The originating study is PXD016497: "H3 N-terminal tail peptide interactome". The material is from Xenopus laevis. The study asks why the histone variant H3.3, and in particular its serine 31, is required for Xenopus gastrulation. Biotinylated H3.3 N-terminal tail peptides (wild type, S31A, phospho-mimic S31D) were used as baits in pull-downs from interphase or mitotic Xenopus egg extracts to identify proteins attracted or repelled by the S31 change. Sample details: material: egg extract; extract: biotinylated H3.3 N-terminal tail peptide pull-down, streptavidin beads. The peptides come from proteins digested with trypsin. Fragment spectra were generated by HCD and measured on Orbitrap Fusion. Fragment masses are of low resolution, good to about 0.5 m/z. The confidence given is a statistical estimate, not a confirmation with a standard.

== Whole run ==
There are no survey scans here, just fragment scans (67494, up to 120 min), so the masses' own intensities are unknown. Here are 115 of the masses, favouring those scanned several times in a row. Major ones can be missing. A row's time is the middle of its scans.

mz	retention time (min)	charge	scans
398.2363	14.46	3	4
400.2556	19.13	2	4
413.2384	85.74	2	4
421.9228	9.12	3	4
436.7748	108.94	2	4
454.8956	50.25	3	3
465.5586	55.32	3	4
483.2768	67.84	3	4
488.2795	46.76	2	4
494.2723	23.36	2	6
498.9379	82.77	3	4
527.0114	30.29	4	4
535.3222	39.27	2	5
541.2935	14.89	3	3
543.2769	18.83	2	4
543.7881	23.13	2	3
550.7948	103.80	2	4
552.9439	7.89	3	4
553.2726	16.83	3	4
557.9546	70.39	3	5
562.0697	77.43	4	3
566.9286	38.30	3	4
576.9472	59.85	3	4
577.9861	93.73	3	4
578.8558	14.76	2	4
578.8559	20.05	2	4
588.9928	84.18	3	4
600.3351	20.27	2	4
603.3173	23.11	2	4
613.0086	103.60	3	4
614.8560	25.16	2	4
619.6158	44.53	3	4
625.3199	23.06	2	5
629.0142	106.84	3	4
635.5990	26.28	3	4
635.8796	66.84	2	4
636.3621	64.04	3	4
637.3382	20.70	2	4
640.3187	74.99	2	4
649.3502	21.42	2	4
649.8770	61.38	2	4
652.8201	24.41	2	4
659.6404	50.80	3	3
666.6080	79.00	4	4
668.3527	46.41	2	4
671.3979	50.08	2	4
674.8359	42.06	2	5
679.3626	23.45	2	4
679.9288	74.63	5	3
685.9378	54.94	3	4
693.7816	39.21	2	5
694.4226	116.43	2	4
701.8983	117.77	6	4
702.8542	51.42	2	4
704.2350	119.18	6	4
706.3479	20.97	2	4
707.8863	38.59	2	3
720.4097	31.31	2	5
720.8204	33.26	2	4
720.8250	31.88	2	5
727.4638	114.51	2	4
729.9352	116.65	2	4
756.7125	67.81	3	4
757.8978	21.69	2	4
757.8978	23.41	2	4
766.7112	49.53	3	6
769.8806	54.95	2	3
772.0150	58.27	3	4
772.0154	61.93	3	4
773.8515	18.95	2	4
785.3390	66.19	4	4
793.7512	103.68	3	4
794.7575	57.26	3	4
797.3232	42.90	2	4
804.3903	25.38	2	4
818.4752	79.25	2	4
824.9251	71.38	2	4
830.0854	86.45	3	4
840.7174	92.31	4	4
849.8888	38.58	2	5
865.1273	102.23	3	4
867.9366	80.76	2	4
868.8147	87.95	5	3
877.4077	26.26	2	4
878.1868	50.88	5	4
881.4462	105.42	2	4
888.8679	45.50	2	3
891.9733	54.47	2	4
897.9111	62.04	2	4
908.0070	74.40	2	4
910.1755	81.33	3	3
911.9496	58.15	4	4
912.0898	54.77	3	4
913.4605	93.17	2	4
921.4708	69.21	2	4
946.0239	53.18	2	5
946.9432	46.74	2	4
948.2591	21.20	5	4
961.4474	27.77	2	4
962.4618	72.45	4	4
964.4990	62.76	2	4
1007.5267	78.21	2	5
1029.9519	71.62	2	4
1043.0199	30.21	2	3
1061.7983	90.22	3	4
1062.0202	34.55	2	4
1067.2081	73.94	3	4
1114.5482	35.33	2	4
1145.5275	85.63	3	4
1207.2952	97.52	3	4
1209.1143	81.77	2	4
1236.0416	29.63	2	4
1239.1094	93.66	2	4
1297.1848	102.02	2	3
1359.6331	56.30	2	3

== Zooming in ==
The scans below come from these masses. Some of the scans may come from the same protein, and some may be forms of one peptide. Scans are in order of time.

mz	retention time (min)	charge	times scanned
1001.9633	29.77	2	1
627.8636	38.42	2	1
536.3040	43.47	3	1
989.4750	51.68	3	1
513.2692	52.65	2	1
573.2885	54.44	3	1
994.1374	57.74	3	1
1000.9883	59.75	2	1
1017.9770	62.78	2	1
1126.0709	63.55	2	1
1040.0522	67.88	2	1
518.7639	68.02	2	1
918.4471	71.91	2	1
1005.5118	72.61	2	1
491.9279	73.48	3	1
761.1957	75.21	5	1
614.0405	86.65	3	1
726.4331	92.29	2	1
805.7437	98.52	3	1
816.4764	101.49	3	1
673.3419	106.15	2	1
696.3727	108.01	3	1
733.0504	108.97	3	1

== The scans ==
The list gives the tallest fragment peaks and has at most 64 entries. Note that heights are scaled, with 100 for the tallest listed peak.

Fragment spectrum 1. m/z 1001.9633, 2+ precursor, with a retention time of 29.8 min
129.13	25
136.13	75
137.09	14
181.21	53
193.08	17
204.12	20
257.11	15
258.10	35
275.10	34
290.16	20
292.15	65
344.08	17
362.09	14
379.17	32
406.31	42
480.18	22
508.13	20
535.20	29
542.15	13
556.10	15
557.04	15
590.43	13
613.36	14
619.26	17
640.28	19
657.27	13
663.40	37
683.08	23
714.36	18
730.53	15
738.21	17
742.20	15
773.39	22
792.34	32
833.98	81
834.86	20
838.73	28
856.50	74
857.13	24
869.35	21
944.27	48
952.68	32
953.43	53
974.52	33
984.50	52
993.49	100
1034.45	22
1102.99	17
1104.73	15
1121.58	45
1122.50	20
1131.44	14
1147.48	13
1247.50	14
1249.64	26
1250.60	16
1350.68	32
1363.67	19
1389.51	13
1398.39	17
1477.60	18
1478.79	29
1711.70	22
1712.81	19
Peak annotations: 406.31 (y3), 535.20 (y4), 663.40 (y5), 792.34 (y6), 1034.45 (y8), 1121.58 (y9), 1249.64 (y10), 1363.67 (y11), 1477.60 (y12), 856.50 (y14 2+), 292.15 (b2), 379.17 (b3), 640.28 (b5), 129.13 (y1-H2O), 257.11 (y2-H2O), 730.53 (y12-H2O 2+), 362.09 (b3-NH3), 275.10 (y2 or b2-NH3), 1711.70 (b14-NH3 or y14), 1122.50 (y9 isotope), 1250.60 (y10 isotope)
Best hit: YQSFNNQSELEKEMQK
Posterior probability: 0.99
Lower-ranked matches: none

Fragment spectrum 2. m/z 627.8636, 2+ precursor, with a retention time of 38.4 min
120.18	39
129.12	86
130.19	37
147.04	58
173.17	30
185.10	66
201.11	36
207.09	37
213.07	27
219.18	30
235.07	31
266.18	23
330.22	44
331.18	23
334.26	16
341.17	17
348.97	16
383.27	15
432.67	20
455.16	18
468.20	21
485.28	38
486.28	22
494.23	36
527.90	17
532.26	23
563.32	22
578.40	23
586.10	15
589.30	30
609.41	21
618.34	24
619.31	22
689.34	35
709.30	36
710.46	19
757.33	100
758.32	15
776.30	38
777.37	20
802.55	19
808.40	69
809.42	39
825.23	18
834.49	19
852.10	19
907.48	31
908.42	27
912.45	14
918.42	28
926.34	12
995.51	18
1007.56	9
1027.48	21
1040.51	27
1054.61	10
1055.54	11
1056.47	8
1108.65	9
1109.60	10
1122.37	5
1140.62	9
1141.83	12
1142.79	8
Peak annotations: 147.04 (y1), 494.23 (y4), 709.30 (y6), 808.40 (y7), 907.48 (y8), 1054.61 (y9), 527.90 (y9 2+), 201.11 (b2), 995.51 (b9), 1108.65 (b10), 129.12 (y1-H2O), 173.17 (a2), 120.18 (imm F), 710.46 (y6 isotope), 809.42 (y7 isotope)
Best hit: LSFVVTNPHIK
Posterior probability: 0.99
Lower-ranked matches: none

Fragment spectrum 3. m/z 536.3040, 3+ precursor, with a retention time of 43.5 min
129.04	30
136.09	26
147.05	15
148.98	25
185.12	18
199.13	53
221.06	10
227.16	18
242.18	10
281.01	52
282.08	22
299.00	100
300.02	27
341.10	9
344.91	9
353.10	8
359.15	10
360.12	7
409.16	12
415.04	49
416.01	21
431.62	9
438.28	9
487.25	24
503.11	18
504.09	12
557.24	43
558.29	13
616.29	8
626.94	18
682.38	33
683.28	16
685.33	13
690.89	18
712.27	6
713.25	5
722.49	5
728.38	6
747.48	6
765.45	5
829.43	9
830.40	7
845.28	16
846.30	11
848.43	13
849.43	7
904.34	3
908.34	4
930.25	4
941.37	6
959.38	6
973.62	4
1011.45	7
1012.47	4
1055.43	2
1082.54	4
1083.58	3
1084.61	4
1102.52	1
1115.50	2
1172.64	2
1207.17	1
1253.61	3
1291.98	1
Peak annotations: 557.24 (y5), 685.33 (y6), 848.43 (y7), 1011.45 (y8), 1082.54 (y9), 626.94 (y11 2+), 690.89 (y12 2+), 747.48 (y13 2+), 227.16 (b2), 299.00 (b6 2+), 199.13 (a2), 136.09 (imm Y), 558.29 (y5 isotope), 849.43 (y7 isotope), 1012.47 (y8 isotope), 1083.58 (y9 isotope)
Best hit: LLQGLAYYKPPSTR
Posterior probability: 0.98
Lower-ranked matches: none

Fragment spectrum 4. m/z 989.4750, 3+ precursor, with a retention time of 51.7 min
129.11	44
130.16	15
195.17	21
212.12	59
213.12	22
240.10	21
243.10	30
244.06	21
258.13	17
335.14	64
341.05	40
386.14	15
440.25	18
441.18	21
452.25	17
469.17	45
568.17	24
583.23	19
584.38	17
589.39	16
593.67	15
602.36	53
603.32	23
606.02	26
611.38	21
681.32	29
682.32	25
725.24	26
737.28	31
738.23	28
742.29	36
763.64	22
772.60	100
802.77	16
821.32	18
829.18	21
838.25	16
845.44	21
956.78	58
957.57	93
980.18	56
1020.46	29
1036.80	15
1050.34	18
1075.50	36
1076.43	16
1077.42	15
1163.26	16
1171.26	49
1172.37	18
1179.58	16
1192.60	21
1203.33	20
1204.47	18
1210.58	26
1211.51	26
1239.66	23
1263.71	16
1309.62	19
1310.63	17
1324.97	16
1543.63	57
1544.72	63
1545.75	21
Peak annotations: 335.14 (y3), 602.36 (y6), 845.44 (y8), 1075.50 (y10), 1543.63 (y14), 772.60 (y14 2+), 829.18 (y15 2+), 243.10 (b2), 742.29 (b7), 1309.62 (b12), 129.11 (y1-H2O), 725.24 (b7-NH3), 821.32 (b8-H2O), 386.14 (a4), 603.32 (y6 isotope), 1076.43 (y10 isotope), 1310.63 (b12 isotope), 1544.72 (y14 isotope)
Best hit: LEGNDVNPENQVIPNEQTENEPAVSTK as its M+1 isotope
Posterior probability: 0.90
Lower-ranked matches: none

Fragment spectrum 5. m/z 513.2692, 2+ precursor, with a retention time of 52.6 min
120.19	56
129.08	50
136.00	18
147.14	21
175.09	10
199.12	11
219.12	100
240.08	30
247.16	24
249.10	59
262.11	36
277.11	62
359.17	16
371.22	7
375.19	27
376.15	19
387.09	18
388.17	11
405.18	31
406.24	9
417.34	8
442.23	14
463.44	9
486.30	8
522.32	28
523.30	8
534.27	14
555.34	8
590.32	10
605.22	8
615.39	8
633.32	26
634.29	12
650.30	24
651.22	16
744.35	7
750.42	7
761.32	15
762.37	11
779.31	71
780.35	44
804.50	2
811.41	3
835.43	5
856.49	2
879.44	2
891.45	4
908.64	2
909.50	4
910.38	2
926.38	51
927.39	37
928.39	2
Peak annotations: 147.14 (y1), 262.11 (y2), 375.19 (y3), 522.32 (y4), 650.30 (y5), 779.31 (y6), 926.38 (y7), 247.16 (b2), 376.15 (b3), 879.44 (b7), 129.08 (y1-H2O), 761.32 (y6-H2O), 909.50 (y7-NH3), 359.17 (b3-NH3), 486.30 (b4-H2O), 219.12 (a2), 633.32 (y5-NH3 or b5-H2O), 120.19 (imm F), 523.30 (y4 isotope), 780.35 (y6 isotope), 910.38 (y7-NH3 isotope), 927.39 (y7 isotope)
Best hit: VFEQFLDK
Posterior probability: 0.99
Lower-ranked matches: none

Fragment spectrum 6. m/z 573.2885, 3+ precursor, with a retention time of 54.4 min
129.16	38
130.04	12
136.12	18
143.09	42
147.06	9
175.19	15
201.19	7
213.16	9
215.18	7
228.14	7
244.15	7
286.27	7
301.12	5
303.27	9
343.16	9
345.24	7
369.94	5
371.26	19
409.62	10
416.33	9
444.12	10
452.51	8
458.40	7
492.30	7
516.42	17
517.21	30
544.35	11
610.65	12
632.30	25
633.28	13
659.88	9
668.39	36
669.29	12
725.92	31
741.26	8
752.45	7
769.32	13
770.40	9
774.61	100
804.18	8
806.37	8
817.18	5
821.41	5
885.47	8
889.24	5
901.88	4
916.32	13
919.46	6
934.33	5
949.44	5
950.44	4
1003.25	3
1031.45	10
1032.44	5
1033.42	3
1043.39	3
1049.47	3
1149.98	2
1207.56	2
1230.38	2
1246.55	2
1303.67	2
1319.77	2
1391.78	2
Peak annotations: 175.19 (y1), 303.27 (y2), 416.33 (y3), 517.21 (y4), 632.30 (y5), 949.44 (y8), 610.65 (y10 2+), 668.39 (y11 2+), 725.92 (y12 2+), 774.61 (y13 2+), 769.32 (b7), 286.27 (y2-NH3), 143.09 (a2), 633.28 (y5 isotope), 770.40 (b7 isotope)
Best hit: GIPDDRDGLFDTIQR
Posterior probability: 0.99
Lower-ranked matches: none

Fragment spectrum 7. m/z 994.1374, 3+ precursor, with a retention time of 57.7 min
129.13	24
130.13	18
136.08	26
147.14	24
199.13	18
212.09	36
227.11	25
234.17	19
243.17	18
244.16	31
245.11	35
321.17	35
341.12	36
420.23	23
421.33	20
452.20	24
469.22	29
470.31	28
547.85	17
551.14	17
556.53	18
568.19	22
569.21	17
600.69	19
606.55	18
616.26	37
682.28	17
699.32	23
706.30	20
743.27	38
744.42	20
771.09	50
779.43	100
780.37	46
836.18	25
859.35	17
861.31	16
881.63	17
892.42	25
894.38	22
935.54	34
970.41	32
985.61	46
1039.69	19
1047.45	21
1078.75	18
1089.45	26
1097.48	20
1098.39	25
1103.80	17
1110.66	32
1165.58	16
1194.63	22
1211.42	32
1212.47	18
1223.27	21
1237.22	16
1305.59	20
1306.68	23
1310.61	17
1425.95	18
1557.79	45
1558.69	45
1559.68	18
Peak annotations: 147.14 (y1), 234.17 (y2), 321.17 (y3), 420.23 (y4), 616.26 (y6), 859.35 (y8), 1089.45 (y10), 1557.79 (y14), 779.43 (y14 2+), 836.18 (y15 2+), 243.17 (b2), 743.27 (b7), 1211.42 (b11), 1310.61 (b12), 129.13 (y1-H2O), 970.41 (y9-H2O), 1110.66 (y20-H2O 2+), 744.42 (b7 isotope), 1212.47 (b11 isotope), 1558.69 (y14 isotope)
Best hit: LEGDDVNPENQVIPNEQTENEPVVSSK
Posterior probability: 0.90
Lower-ranked matches: none

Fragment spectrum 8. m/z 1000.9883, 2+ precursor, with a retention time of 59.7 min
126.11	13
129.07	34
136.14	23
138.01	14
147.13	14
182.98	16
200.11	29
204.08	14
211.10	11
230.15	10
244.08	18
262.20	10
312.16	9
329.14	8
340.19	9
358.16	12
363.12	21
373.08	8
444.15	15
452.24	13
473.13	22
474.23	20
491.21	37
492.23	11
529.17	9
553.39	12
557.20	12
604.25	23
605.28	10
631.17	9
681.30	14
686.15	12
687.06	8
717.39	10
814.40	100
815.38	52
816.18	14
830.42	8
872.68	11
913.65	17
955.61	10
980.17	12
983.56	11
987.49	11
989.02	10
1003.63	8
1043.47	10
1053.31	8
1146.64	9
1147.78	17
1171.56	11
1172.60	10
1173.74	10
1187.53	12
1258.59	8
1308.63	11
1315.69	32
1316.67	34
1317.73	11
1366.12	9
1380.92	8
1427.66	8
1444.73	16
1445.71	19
Peak annotations: 262.20 (y2), 363.12 (y3), 491.21 (y4), 604.25 (y5), 717.39 (y6), 814.40 (y7), 913.65 (y8), 1171.56 (y10), 1258.59 (y11), 1315.69 (y12), 1444.73 (y13), 200.11 (b2), 329.14 (b3), 444.15 (b4), 557.20 (b5), 686.15 (b6), 830.42 (b8), 1187.53 (b11), 244.08 (y2-H2O), 1427.66 (y13-NH3), 182.98 (b2-NH3), 312.16 (b3-NH3), 529.17 (a5), 492.23 (y4 isotope), 605.28 (y5 isotope), 815.38 (y7 isotope), 1172.60 (y10 isotope)
Best hit: AQEDLEGSEEVPLIQTKD
Posterior probability: 0.99
Lower-ranked matches: none

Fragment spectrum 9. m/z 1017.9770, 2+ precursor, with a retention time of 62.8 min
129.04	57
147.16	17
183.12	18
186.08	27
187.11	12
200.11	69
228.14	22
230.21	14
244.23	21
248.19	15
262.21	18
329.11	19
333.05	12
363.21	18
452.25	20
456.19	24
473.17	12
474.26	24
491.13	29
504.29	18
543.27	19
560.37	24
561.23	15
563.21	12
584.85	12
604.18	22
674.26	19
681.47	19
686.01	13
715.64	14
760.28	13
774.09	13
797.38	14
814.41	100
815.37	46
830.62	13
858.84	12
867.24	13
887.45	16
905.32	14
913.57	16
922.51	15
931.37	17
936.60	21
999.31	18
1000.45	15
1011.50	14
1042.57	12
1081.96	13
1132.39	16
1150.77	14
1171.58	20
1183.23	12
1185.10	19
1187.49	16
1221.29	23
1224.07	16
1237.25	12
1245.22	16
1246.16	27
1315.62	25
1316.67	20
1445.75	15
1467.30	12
Peak annotations: 262.21 (y2), 363.21 (y3), 491.13 (y4), 604.18 (y5), 814.41 (y7), 913.57 (y8), 1042.57 (y9), 1171.58 (y10), 1315.62 (y12), 200.11 (b2), 329.11 (b3), 1221.29 (b11), 473.17 (y4-H2O), 797.38 (y7-NH3), 183.12 (b2-NH3), 760.28 (b7-NH3), 563.21 (a5), 815.37 (y7 isotope), 1316.67 (y12 isotope)
Best hit: AQEDFEGSEEVPLIQTKD
Posterior probability: 0.99
Lower-ranked matches: none

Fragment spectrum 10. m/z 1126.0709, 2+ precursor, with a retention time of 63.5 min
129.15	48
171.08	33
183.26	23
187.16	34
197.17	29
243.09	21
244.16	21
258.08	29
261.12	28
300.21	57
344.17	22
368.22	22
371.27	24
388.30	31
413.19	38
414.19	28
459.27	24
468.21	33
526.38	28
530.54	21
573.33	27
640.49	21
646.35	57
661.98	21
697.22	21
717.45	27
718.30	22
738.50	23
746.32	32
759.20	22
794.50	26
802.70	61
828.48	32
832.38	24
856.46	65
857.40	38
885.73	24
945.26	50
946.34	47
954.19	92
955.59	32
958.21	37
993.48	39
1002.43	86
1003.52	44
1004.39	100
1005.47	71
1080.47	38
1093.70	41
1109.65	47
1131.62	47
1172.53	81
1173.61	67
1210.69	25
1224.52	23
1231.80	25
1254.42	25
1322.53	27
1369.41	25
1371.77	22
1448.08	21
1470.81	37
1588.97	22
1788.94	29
Peak annotations: 388.30 (y3), 459.27 (y4), 530.54 (y5), 759.20 (y7), 856.46 (y8), 993.48 (y9), 171.08 (b2), 300.21 (b3), 413.19 (b4), 526.38 (b5), 129.15 (y1-H2O), 243.09 (y2-NH3), 371.27 (y3-NH3), 857.40 (y8 isotope)
Best hit: AVELLQEFAEQHPDNAAQIK
Posterior probability: 0.90
Lower-ranked matches: none

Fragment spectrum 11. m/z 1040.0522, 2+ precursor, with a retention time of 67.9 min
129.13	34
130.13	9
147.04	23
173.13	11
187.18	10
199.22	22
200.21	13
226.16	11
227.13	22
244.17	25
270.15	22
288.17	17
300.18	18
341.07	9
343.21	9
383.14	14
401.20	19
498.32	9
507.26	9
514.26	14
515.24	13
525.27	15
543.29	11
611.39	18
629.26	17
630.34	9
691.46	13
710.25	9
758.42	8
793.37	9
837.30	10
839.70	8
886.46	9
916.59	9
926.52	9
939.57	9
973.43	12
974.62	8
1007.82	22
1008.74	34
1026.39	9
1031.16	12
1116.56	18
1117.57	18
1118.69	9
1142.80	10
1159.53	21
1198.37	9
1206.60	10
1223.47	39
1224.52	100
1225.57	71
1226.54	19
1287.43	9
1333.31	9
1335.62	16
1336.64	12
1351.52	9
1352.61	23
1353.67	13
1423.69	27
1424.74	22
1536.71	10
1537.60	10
Peak annotations: 147.04 (y1), 691.46 (y6), 939.57 (y8), 1026.39 (y9), 1224.52 (y11), 1352.61 (y12), 1423.69 (y13), 1536.71 (y14), 227.13 (b2), 543.29 (b5), 129.13 (y1-H2O), 1335.62 (y12-NH3), 525.27 (b5-H2O), 199.22 (a2), 300.18 (a3), 1031.16 (precursor-H2O 2+), 1225.57 (y11 isotope), 1336.64 (y12-NH3 isotope), 1353.67 (y12 isotope), 1424.74 (y13 isotope), 1537.60 (y14 isotope)
Best hit: LLTQSLAQPTSFTQDTLSK
Posterior probability: 0.99
Lower-ranked matches: none

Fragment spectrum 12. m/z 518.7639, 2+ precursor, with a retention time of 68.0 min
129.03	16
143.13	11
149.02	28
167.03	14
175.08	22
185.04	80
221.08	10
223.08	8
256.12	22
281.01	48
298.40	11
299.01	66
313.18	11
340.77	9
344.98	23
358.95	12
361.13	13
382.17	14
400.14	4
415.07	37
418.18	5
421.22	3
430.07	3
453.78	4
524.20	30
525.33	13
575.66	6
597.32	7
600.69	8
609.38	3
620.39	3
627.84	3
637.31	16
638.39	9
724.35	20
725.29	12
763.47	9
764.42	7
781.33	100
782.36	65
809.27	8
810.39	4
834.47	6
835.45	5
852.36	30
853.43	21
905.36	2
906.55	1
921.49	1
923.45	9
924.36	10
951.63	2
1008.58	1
Peak annotations: 175.08 (y1), 361.13 (y2), 524.20 (y3), 637.31 (y4), 724.35 (y5), 781.33 (y6), 852.36 (y7), 923.45 (y8), 185.04 (b2), 256.12 (b3), 313.18 (b4), 400.14 (b5), 620.39 (y4-NH3), 905.36 (y8-H2O), 167.03 (b2-H2O), 382.17 (b5-H2O), 525.33 (y3 isotope), 638.39 (y4 isotope), 782.36 (y6 isotope)
Best hit: [Acetyl]-AAAGSLYWR
Posterior probability: 0.99
Lower-ranked matches: none

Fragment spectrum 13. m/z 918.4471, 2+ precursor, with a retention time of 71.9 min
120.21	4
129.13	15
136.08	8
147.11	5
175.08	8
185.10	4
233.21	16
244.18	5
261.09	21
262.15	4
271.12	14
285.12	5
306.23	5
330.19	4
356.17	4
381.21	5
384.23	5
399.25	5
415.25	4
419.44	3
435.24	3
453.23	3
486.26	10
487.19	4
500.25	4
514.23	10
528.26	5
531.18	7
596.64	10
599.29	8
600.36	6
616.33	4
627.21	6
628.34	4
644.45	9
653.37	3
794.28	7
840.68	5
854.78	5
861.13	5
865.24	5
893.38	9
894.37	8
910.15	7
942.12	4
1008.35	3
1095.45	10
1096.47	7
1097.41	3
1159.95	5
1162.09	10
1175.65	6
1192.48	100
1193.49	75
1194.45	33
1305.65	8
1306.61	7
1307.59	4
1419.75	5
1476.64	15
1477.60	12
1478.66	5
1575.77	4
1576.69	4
Peak annotations: 175.08 (y1), 306.23 (y2), 435.24 (y3), 794.28 (y6), 893.38 (y7), 1008.35 (y8), 1095.45 (y9), 1192.48 (y10), 596.64 (y10 2+), 1305.65 (y11), 653.37 (y11 2+), 1419.75 (y12), 1476.64 (y13), 1575.77 (y14), 261.09 (b2), 531.18 (b5), 644.45 (b6), 399.25 (b4-H2O), 514.23 (b5-NH3), 627.21 (b6-NH3), 233.21 (a2), 616.33 (a6), 1096.47 (y9 isotope), 1193.49 (y10 isotope), 1306.61 (y11 isotope), 1477.60 (y13 isotope), 1576.69 (y14 isotope)
Best hit: LFVGNLPSDVTEEEMR
Posterior probability: 0.99
Lower-ranked matches: none

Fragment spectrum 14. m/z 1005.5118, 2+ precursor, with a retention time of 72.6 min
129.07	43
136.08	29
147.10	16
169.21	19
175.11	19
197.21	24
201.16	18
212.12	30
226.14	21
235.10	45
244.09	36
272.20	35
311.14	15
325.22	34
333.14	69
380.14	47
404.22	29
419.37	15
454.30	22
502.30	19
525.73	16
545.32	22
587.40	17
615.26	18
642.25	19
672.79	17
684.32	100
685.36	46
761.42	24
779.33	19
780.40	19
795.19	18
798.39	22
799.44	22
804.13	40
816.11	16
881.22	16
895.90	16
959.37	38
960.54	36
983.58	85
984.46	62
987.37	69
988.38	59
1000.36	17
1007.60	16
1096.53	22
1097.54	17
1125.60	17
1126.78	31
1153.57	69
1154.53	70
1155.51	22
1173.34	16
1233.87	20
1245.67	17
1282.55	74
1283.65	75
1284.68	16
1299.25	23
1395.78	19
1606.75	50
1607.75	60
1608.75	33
Peak annotations: 175.11 (y1), 272.20 (y2), 419.37 (y3), 684.32 (y6), 798.39 (y7), 983.58 (y10), 1096.53 (y11), 1153.57 (y12), 1282.55 (y13), 642.25 (y13 2+), 1395.78 (y14), 1606.75 (y16), 804.13 (y16 2+), 333.14 (b3), 404.22 (b4), 615.26 (b6), 780.40 (y7-H2O), 587.40 (y5 or a6), 685.36 (y6 isotope), 984.46 (y10 isotope), 1097.54 (y11 isotope), 1283.65 (y13 isotope), 1607.75 (y16 isotope)
Best hit: FGQAPNIEGLGGANPPAFPR
Posterior probability: 0.99
Lower-ranked matches: none

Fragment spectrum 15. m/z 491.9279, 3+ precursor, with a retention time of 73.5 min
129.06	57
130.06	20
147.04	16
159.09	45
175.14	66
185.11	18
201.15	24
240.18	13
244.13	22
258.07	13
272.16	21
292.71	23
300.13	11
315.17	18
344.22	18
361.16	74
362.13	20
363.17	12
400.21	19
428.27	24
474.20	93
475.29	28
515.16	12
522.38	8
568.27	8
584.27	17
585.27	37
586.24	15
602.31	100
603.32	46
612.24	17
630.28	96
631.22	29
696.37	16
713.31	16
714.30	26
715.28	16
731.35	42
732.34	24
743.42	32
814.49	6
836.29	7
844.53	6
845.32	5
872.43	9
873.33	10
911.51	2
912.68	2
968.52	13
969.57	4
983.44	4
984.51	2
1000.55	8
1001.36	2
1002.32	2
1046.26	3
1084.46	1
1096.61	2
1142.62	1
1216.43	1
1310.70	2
Peak annotations: 175.14 (y1), 361.16 (y2), 474.20 (y3), 602.31 (y4), 731.35 (y5), 844.53 (y6), 244.13 (b2), 315.17 (b3), 428.27 (b4), 258.07 (b5 2+), 630.28 (b6), 743.42 (b7), 872.43 (b8), 1000.55 (b9), 344.22 (y2-NH3), 584.27 (y4-H2O), 585.27 (y4-NH3), 713.31 (y5-H2O), 714.30 (y5-NH3), 612.24 (b6-H2O), 983.44 (b9-NH3), 400.21 (a4), 159.09 (imm W), 362.13 (y2 isotope), 475.29 (y3 isotope), 586.24 (y4-NH3 isotope), 603.32 (y4 isotope), 631.22 (b6 isotope), 732.34 (y5 isotope), 984.51 (b9-NH3 isotope), 1001.36 (b9 isotope)
Best hit: KDAISDLEQLWR
Posterior probability: 0.99
Lower-ranked matches: none

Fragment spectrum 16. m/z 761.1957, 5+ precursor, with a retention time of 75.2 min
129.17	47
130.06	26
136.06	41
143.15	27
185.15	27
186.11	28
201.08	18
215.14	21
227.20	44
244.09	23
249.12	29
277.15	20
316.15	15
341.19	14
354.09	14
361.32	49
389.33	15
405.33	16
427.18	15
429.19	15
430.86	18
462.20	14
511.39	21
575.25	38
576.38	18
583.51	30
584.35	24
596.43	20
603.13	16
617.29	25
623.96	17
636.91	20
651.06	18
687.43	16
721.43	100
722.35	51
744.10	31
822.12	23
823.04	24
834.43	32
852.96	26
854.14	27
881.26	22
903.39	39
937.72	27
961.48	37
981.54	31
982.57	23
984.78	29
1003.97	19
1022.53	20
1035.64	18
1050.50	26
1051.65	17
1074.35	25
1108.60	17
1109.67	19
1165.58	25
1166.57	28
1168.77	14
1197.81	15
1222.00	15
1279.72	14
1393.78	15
Peak annotations: 721.43 (y6), 361.32 (y6 2+), 834.43 (y7), 981.54 (y8), 1165.58 (y10), 583.51 (y10 2+), 1279.72 (y11), 277.15 (b2), 462.20 (b4), 575.25 (b5), 1074.35 (b10), 822.12 (b15 2+), 1197.81 (b22 2+), 1050.50 (y9-H2O), 316.15 (b3-H2O), 249.12 (a2), 576.38 (b5 isotope), 722.35 (y6 isotope), 982.57 (y8 isotope), 1051.65 (y9-H2O isotope)
Best hit: FEGKLPLSDSALVREPLDEPEAENPSFLPIHQAR
Posterior probability: 0.90
Lower-ranked matches: none

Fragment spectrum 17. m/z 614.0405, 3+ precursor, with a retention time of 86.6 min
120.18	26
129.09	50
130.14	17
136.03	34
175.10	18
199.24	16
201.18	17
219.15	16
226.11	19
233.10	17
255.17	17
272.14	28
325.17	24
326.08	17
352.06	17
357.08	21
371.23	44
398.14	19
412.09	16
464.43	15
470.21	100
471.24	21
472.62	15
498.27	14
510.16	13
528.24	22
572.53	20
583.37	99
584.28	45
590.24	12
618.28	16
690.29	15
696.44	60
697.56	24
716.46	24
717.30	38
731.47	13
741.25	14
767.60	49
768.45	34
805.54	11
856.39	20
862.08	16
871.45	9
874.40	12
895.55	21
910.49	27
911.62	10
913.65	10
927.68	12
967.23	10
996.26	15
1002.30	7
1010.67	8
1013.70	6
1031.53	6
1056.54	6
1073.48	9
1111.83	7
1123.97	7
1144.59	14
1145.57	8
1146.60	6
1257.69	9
Peak annotations: 175.10 (y1), 272.14 (y2), 371.23 (y3), 470.21 (y4), 583.37 (y5), 696.44 (y6), 767.60 (y7), 895.55 (y8), 1073.48 (b10), 1144.59 (b11), 1257.69 (b12), 255.17 (y2-NH3), 464.43 (b9-H2O 2+), 1056.54 (b10-NH3), 528.24 (b10-H2O 2+), 233.10 (a2), 120.18 (imm F), 471.24 (y4 isotope), 584.28 (y5 isotope), 697.56 (y6 isotope), 1145.57 (b11 isotope)
Best hit: LFKDILGGTQALLVVPR
Posterior probability: 0.99
Lower-ranked matches: none

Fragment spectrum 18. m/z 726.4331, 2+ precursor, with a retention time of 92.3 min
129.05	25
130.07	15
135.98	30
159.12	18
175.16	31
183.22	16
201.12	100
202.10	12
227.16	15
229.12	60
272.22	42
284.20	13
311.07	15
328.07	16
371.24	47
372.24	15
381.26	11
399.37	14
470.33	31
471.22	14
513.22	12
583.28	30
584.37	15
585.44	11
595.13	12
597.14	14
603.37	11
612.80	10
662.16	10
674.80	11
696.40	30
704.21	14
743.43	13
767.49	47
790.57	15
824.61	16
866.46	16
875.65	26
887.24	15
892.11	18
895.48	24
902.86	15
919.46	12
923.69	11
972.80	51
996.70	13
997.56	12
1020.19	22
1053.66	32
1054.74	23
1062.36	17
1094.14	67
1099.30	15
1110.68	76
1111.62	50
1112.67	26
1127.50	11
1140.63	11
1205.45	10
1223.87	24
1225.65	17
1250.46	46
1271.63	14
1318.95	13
Compared with scan 17, the neutral mass is about 388.25 Da lighter. The peaks in common include scan 17's y1, y2, y3, y4, y5, y6, y7 and y8.
Peak annotations: 175.16 (y1), 272.22 (y2), 371.24 (y3), 470.33 (y4), 583.28 (y5), 696.40 (y6), 767.49 (y7), 895.48 (y8), 996.70 (y9), 1053.66 (y10), 1110.68 (y11), 1223.87 (y12), 229.12 (b2), 399.37 (b4), 381.26 (b4-H2O), 201.12 (a2), 372.24 (y3 isotope), 584.37 (y5 isotope), 1054.74 (y10 isotope), 1111.62 (y11 isotope)
Best hit: DILGGTQALLVVPR
Posterior probability: 0.99
Lower-ranked matches: none

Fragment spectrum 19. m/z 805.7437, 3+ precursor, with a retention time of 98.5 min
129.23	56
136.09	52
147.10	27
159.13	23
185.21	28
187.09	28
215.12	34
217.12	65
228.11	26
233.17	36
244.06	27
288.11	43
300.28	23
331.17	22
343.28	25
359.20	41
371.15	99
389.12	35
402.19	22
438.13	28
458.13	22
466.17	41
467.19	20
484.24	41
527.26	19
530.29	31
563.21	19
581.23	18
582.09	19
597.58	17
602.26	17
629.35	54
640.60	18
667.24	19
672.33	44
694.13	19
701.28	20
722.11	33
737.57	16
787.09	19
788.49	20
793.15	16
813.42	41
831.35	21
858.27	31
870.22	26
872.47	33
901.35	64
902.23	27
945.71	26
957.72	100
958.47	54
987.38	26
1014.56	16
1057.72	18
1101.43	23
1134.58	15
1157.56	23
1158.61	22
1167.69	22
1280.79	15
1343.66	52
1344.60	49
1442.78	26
Peak annotations: 147.10 (y1), 466.17 (y4), 581.23 (y5), 1157.56 (y10), 1343.66 (y12), 1442.78 (y13), 722.11 (y13 2+), 872.47 (y16 2+), 582.09 (y16 3+), 901.35 (y17 2+), 957.72 (y18 2+), 217.12 (b2), 288.11 (b3), 389.12 (b4), 371.15 (b4-H2O), 484.24 (b5-H2O), 563.21 (y5-H2O or y15 3+), 672.33 (b7 or y12 2+), 136.09 (imm Y), 1344.60 (y12 isotope)
Best hit: TDATILGGMIVSVGDKYIDMSTK
Posterior probability: 0.99
Lower-ranked matches: none

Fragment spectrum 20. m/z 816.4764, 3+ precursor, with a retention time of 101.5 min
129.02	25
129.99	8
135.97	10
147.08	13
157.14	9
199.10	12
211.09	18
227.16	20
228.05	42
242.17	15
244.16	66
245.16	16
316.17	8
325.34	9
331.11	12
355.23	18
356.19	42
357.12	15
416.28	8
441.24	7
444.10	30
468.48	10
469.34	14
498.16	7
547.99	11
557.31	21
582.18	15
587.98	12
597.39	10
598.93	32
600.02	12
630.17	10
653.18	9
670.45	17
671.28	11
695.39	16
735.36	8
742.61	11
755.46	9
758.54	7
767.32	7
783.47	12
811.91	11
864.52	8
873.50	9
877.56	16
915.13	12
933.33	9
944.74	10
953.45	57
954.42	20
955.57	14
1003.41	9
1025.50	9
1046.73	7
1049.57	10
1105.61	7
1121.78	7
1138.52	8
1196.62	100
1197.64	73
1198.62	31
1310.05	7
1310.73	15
Peak annotations: 147.08 (y1), 244.16 (y2), 758.54 (y7), 873.50 (y8), 1196.62 (y11), 598.93 (y11 2+), 1046.73 (y19 2+), 783.47 (y21 3+), 228.05 (b2), 356.19 (b3), 695.39 (b6), 1025.50 (b9), 1138.52 (b10), 129.02 (y1-H2O), 211.09 (b2-NH3), 441.24 (a4), 1197.64 (y11 isotope)
Best hit: VQQILISDQLIPLIDASLKDPK
Posterior probability: 0.99
Lower-ranked matches: none

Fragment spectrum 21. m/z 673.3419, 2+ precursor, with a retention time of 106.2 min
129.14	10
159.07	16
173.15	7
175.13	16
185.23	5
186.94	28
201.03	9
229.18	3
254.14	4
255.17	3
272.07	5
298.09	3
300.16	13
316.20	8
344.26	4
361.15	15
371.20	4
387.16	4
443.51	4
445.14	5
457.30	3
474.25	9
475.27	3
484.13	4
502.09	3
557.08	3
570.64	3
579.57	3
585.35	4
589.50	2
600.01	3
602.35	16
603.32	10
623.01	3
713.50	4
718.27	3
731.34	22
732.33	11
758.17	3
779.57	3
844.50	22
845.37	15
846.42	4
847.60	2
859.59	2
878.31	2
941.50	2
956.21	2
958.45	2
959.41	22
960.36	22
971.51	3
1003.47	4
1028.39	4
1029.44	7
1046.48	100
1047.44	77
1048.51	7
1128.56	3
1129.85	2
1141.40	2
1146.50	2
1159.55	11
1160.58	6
Compared with scan 15, the neutral mass is about 128.09 Da lighter. Shared peaks include scan 15's y1, y2, y3, y4, y5 and y6. Shifted by that mass: scan 15's b3 to 186.94 (b2 here), b4 to 300.16 (b3 here), b6 to 502.09 (b5 here).
Peak annotations: 175.13 (y1), 361.15 (y2), 474.25 (y3), 602.35 (y4), 731.34 (y5), 844.50 (y6), 959.41 (y7), 1046.48 (y8), 1159.55 (y9), 186.94 (b2), 300.16 (b3), 387.16 (b4), 502.09 (b5), 457.30 (y3-NH3), 585.35 (y4-NH3), 941.50 (y7-H2O), 1028.39 (y8-H2O), 1029.44 (y8-NH3), 484.13 (b5-H2O), 272.07 (a3), 475.27 (y3 isotope), 732.33 (y5 isotope), 845.37 (y6 isotope), 1047.44 (y8 isotope), 1160.58 (y9 isotope)
Best hit: DAISDLEQLWR
Posterior probability: 0.99
Lower-ranked matches: none

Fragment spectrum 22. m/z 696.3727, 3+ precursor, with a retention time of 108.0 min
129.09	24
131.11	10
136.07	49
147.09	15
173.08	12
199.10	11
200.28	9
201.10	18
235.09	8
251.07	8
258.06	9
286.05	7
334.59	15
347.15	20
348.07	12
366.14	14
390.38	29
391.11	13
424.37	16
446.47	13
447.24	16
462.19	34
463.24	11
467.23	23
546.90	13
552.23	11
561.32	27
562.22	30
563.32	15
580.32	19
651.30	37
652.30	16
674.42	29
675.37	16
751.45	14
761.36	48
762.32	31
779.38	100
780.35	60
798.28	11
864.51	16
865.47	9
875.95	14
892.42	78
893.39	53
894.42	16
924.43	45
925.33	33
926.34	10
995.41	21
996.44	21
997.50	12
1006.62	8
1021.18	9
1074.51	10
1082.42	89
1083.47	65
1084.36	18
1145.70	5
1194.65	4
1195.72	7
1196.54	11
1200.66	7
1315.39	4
Peak annotations: 147.09 (y1), 347.15 (y3), 462.19 (y4), 561.32 (y5), 674.42 (y6), 761.36 (y7), 924.43 (y8), 995.41 (y9), 1082.42 (y10), 1195.72 (y11), 366.14 (b3), 467.23 (b4), 580.32 (b5), 651.30 (b6), 779.38 (b7), 390.38 (b7 2+), 892.42 (b8), 447.24 (b8 2+), 546.90 (b10 2+), 129.09 (y1-H2O), 258.06 (y2-H2O), 562.22 (b5-H2O), 1145.70 (b11-H2O), 201.10 (a2), 552.23 (a5), 136.07 (imm Y), 463.24 (y4 isotope), 563.32 (b5-H2O isotope), 652.30 (b6 isotope), 675.37 (y6 isotope), 780.35 (b7 isotope), 893.39 (b8 isotope), 925.33 (y8 isotope), 1083.47 (y10 isotope)
Best hit: DIHTLAQLISAYSLVDAEK
Posterior probability: 0.99
Lower-ranked matches: none

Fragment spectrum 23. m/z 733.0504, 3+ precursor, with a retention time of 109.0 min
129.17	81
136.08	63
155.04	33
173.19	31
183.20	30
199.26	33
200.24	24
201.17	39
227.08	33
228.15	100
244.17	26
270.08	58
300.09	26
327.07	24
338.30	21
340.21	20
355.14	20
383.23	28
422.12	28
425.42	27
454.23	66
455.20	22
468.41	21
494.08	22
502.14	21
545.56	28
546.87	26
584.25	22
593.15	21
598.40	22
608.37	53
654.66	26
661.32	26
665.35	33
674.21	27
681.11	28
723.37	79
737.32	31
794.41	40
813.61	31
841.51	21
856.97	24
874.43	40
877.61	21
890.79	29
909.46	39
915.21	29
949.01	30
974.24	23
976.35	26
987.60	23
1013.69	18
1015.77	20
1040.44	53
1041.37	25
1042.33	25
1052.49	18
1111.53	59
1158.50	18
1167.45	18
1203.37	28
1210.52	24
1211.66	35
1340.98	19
Peak annotations: 454.23 (y4), 608.37 (y6), 665.35 (y7), 794.41 (y8), 909.46 (y9), 1040.44 (y10), 1111.53 (y11), 1210.52 (y12), 1042.33 (y20 2+), 228.15 (b2), 327.07 (b3), 874.43 (b8), 987.60 (b9), 129.17 (y1-H2O), 340.21 (y3-NH3), 455.20 (y4 isotope), 1041.37 (y10 isotope)
Best hit: LNVPATFMLVAMDEGPGPPIK
Posterior probability: 0.99
Lower-ranked matches: none

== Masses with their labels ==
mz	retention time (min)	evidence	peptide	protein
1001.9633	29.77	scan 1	YQSFNNQSELEKEMQK	prim1.S
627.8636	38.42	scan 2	LSFVVTNPHIK	ATP synthase peripheral stalk subunit OSCP, mitochondrial (Q66KR0)
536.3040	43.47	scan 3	LLQGLAYYKPPSTR	nup188.S
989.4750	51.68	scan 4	LEGNDVNPENQVIPNEQTENEPAVSTK as its M+1 isotope	usp9x.S
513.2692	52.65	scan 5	VFEQFLDK	prim1.S
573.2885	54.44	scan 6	GIPDDRDGLFDTIQR	usp9x.S
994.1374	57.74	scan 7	LEGDDVNPENQVIPNEQTENEPVVSSK	a variant or close relative of usp9x.S
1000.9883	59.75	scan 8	AQEDLEGSEEVPLIQTKD	usp9x.S
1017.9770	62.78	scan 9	AQEDFEGSEEVPLIQTKD	a variant or close relative of usp9x.S
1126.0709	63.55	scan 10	AVELLQEFAEQHPDNAAQIK	srp72.S
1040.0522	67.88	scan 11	LLTQSLAQPTSFTQDTLSK	Tonsoku-like protein (A0A8J1L1R0)
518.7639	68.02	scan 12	[Acetyl]-AAAGSLYWR	nup188.S
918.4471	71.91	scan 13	LFVGNLPSDVTEEEMR	nono.L
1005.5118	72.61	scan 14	FGQAPNIEGLGGANPPAFPR	nono.L
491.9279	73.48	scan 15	KDAISDLEQLWR	srp72.S
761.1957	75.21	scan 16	FEGKLPLSDSALVREPLDEPEAENPSFLPIHQAR	Tonsoku-like protein (A0A8J1L1R0)
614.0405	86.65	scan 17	LFKDILGGTQALLVVPR	nup188.S
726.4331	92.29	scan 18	DILGGTQALLVVPR	nup188.S
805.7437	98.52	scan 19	TDATILGGMIVSVGDKYIDMSTK	ATP synthase peripheral stalk subunit OSCP, mitochondrial (Q66KR0)
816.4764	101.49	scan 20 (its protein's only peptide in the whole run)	VQQILISDQLIPLIDASLKDPK	ltn1.L (rests on one peptide)
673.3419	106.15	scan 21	DAISDLEQLWR	srp72.S
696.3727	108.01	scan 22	DIHTLAQLISAYSLVDAEK	srp72.S
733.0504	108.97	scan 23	LNVPATFMLVAMDEGPGPPIK	usp9x.S

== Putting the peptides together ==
- Scans 1 and 5: 2 peptides of DNA primase (prim1.S, Q800A4). These scans cover residues 59-74 and 394-401 of its 420 residues.
- Scans 2 and 19: 2 peptides of ATP synthase peripheral stalk subunit OSCP, mitochondrial (LOC446923, Q66KR0). These scans cover residues 84-94 and 187-209 of its 223 residues.
- Scans 3, 12, 17 and 18: 4 peptides of Nucleoporin NUP188 (nup188.S, A0A1L8F1N1). These scans cover residues 2-10, 42-55 and 1125-1141 of its 1739 residues.
- Scans 4, 6, 7, 8, 9 and 23: 6 peptides of ubiquitinyl hydrolase 1 (usp9x.S, A0A8J0UK13) or of its close relatives.
- Scans 10, 15, 21 and 22: 4 peptides of Signal recognition particle subunit SRP72 (srp72.S, Q6GNA6). These scans cover residues 358-377, 465-476 and 481-499 of its 673 residues.
- Scans 11 and 16: 2 peptides of Tonsoku-like protein (LOC108719487, A0A8J1L1R0). These scans cover residues 768-801 and 824-842 of its 1430 residues.
- Scans 13 and 14: 2 peptides of Non-POU domain-containing octamer-binding protein (nono.L, Q7ZX79). These scans cover residues 70-85 and 430-449 of its 464 residues.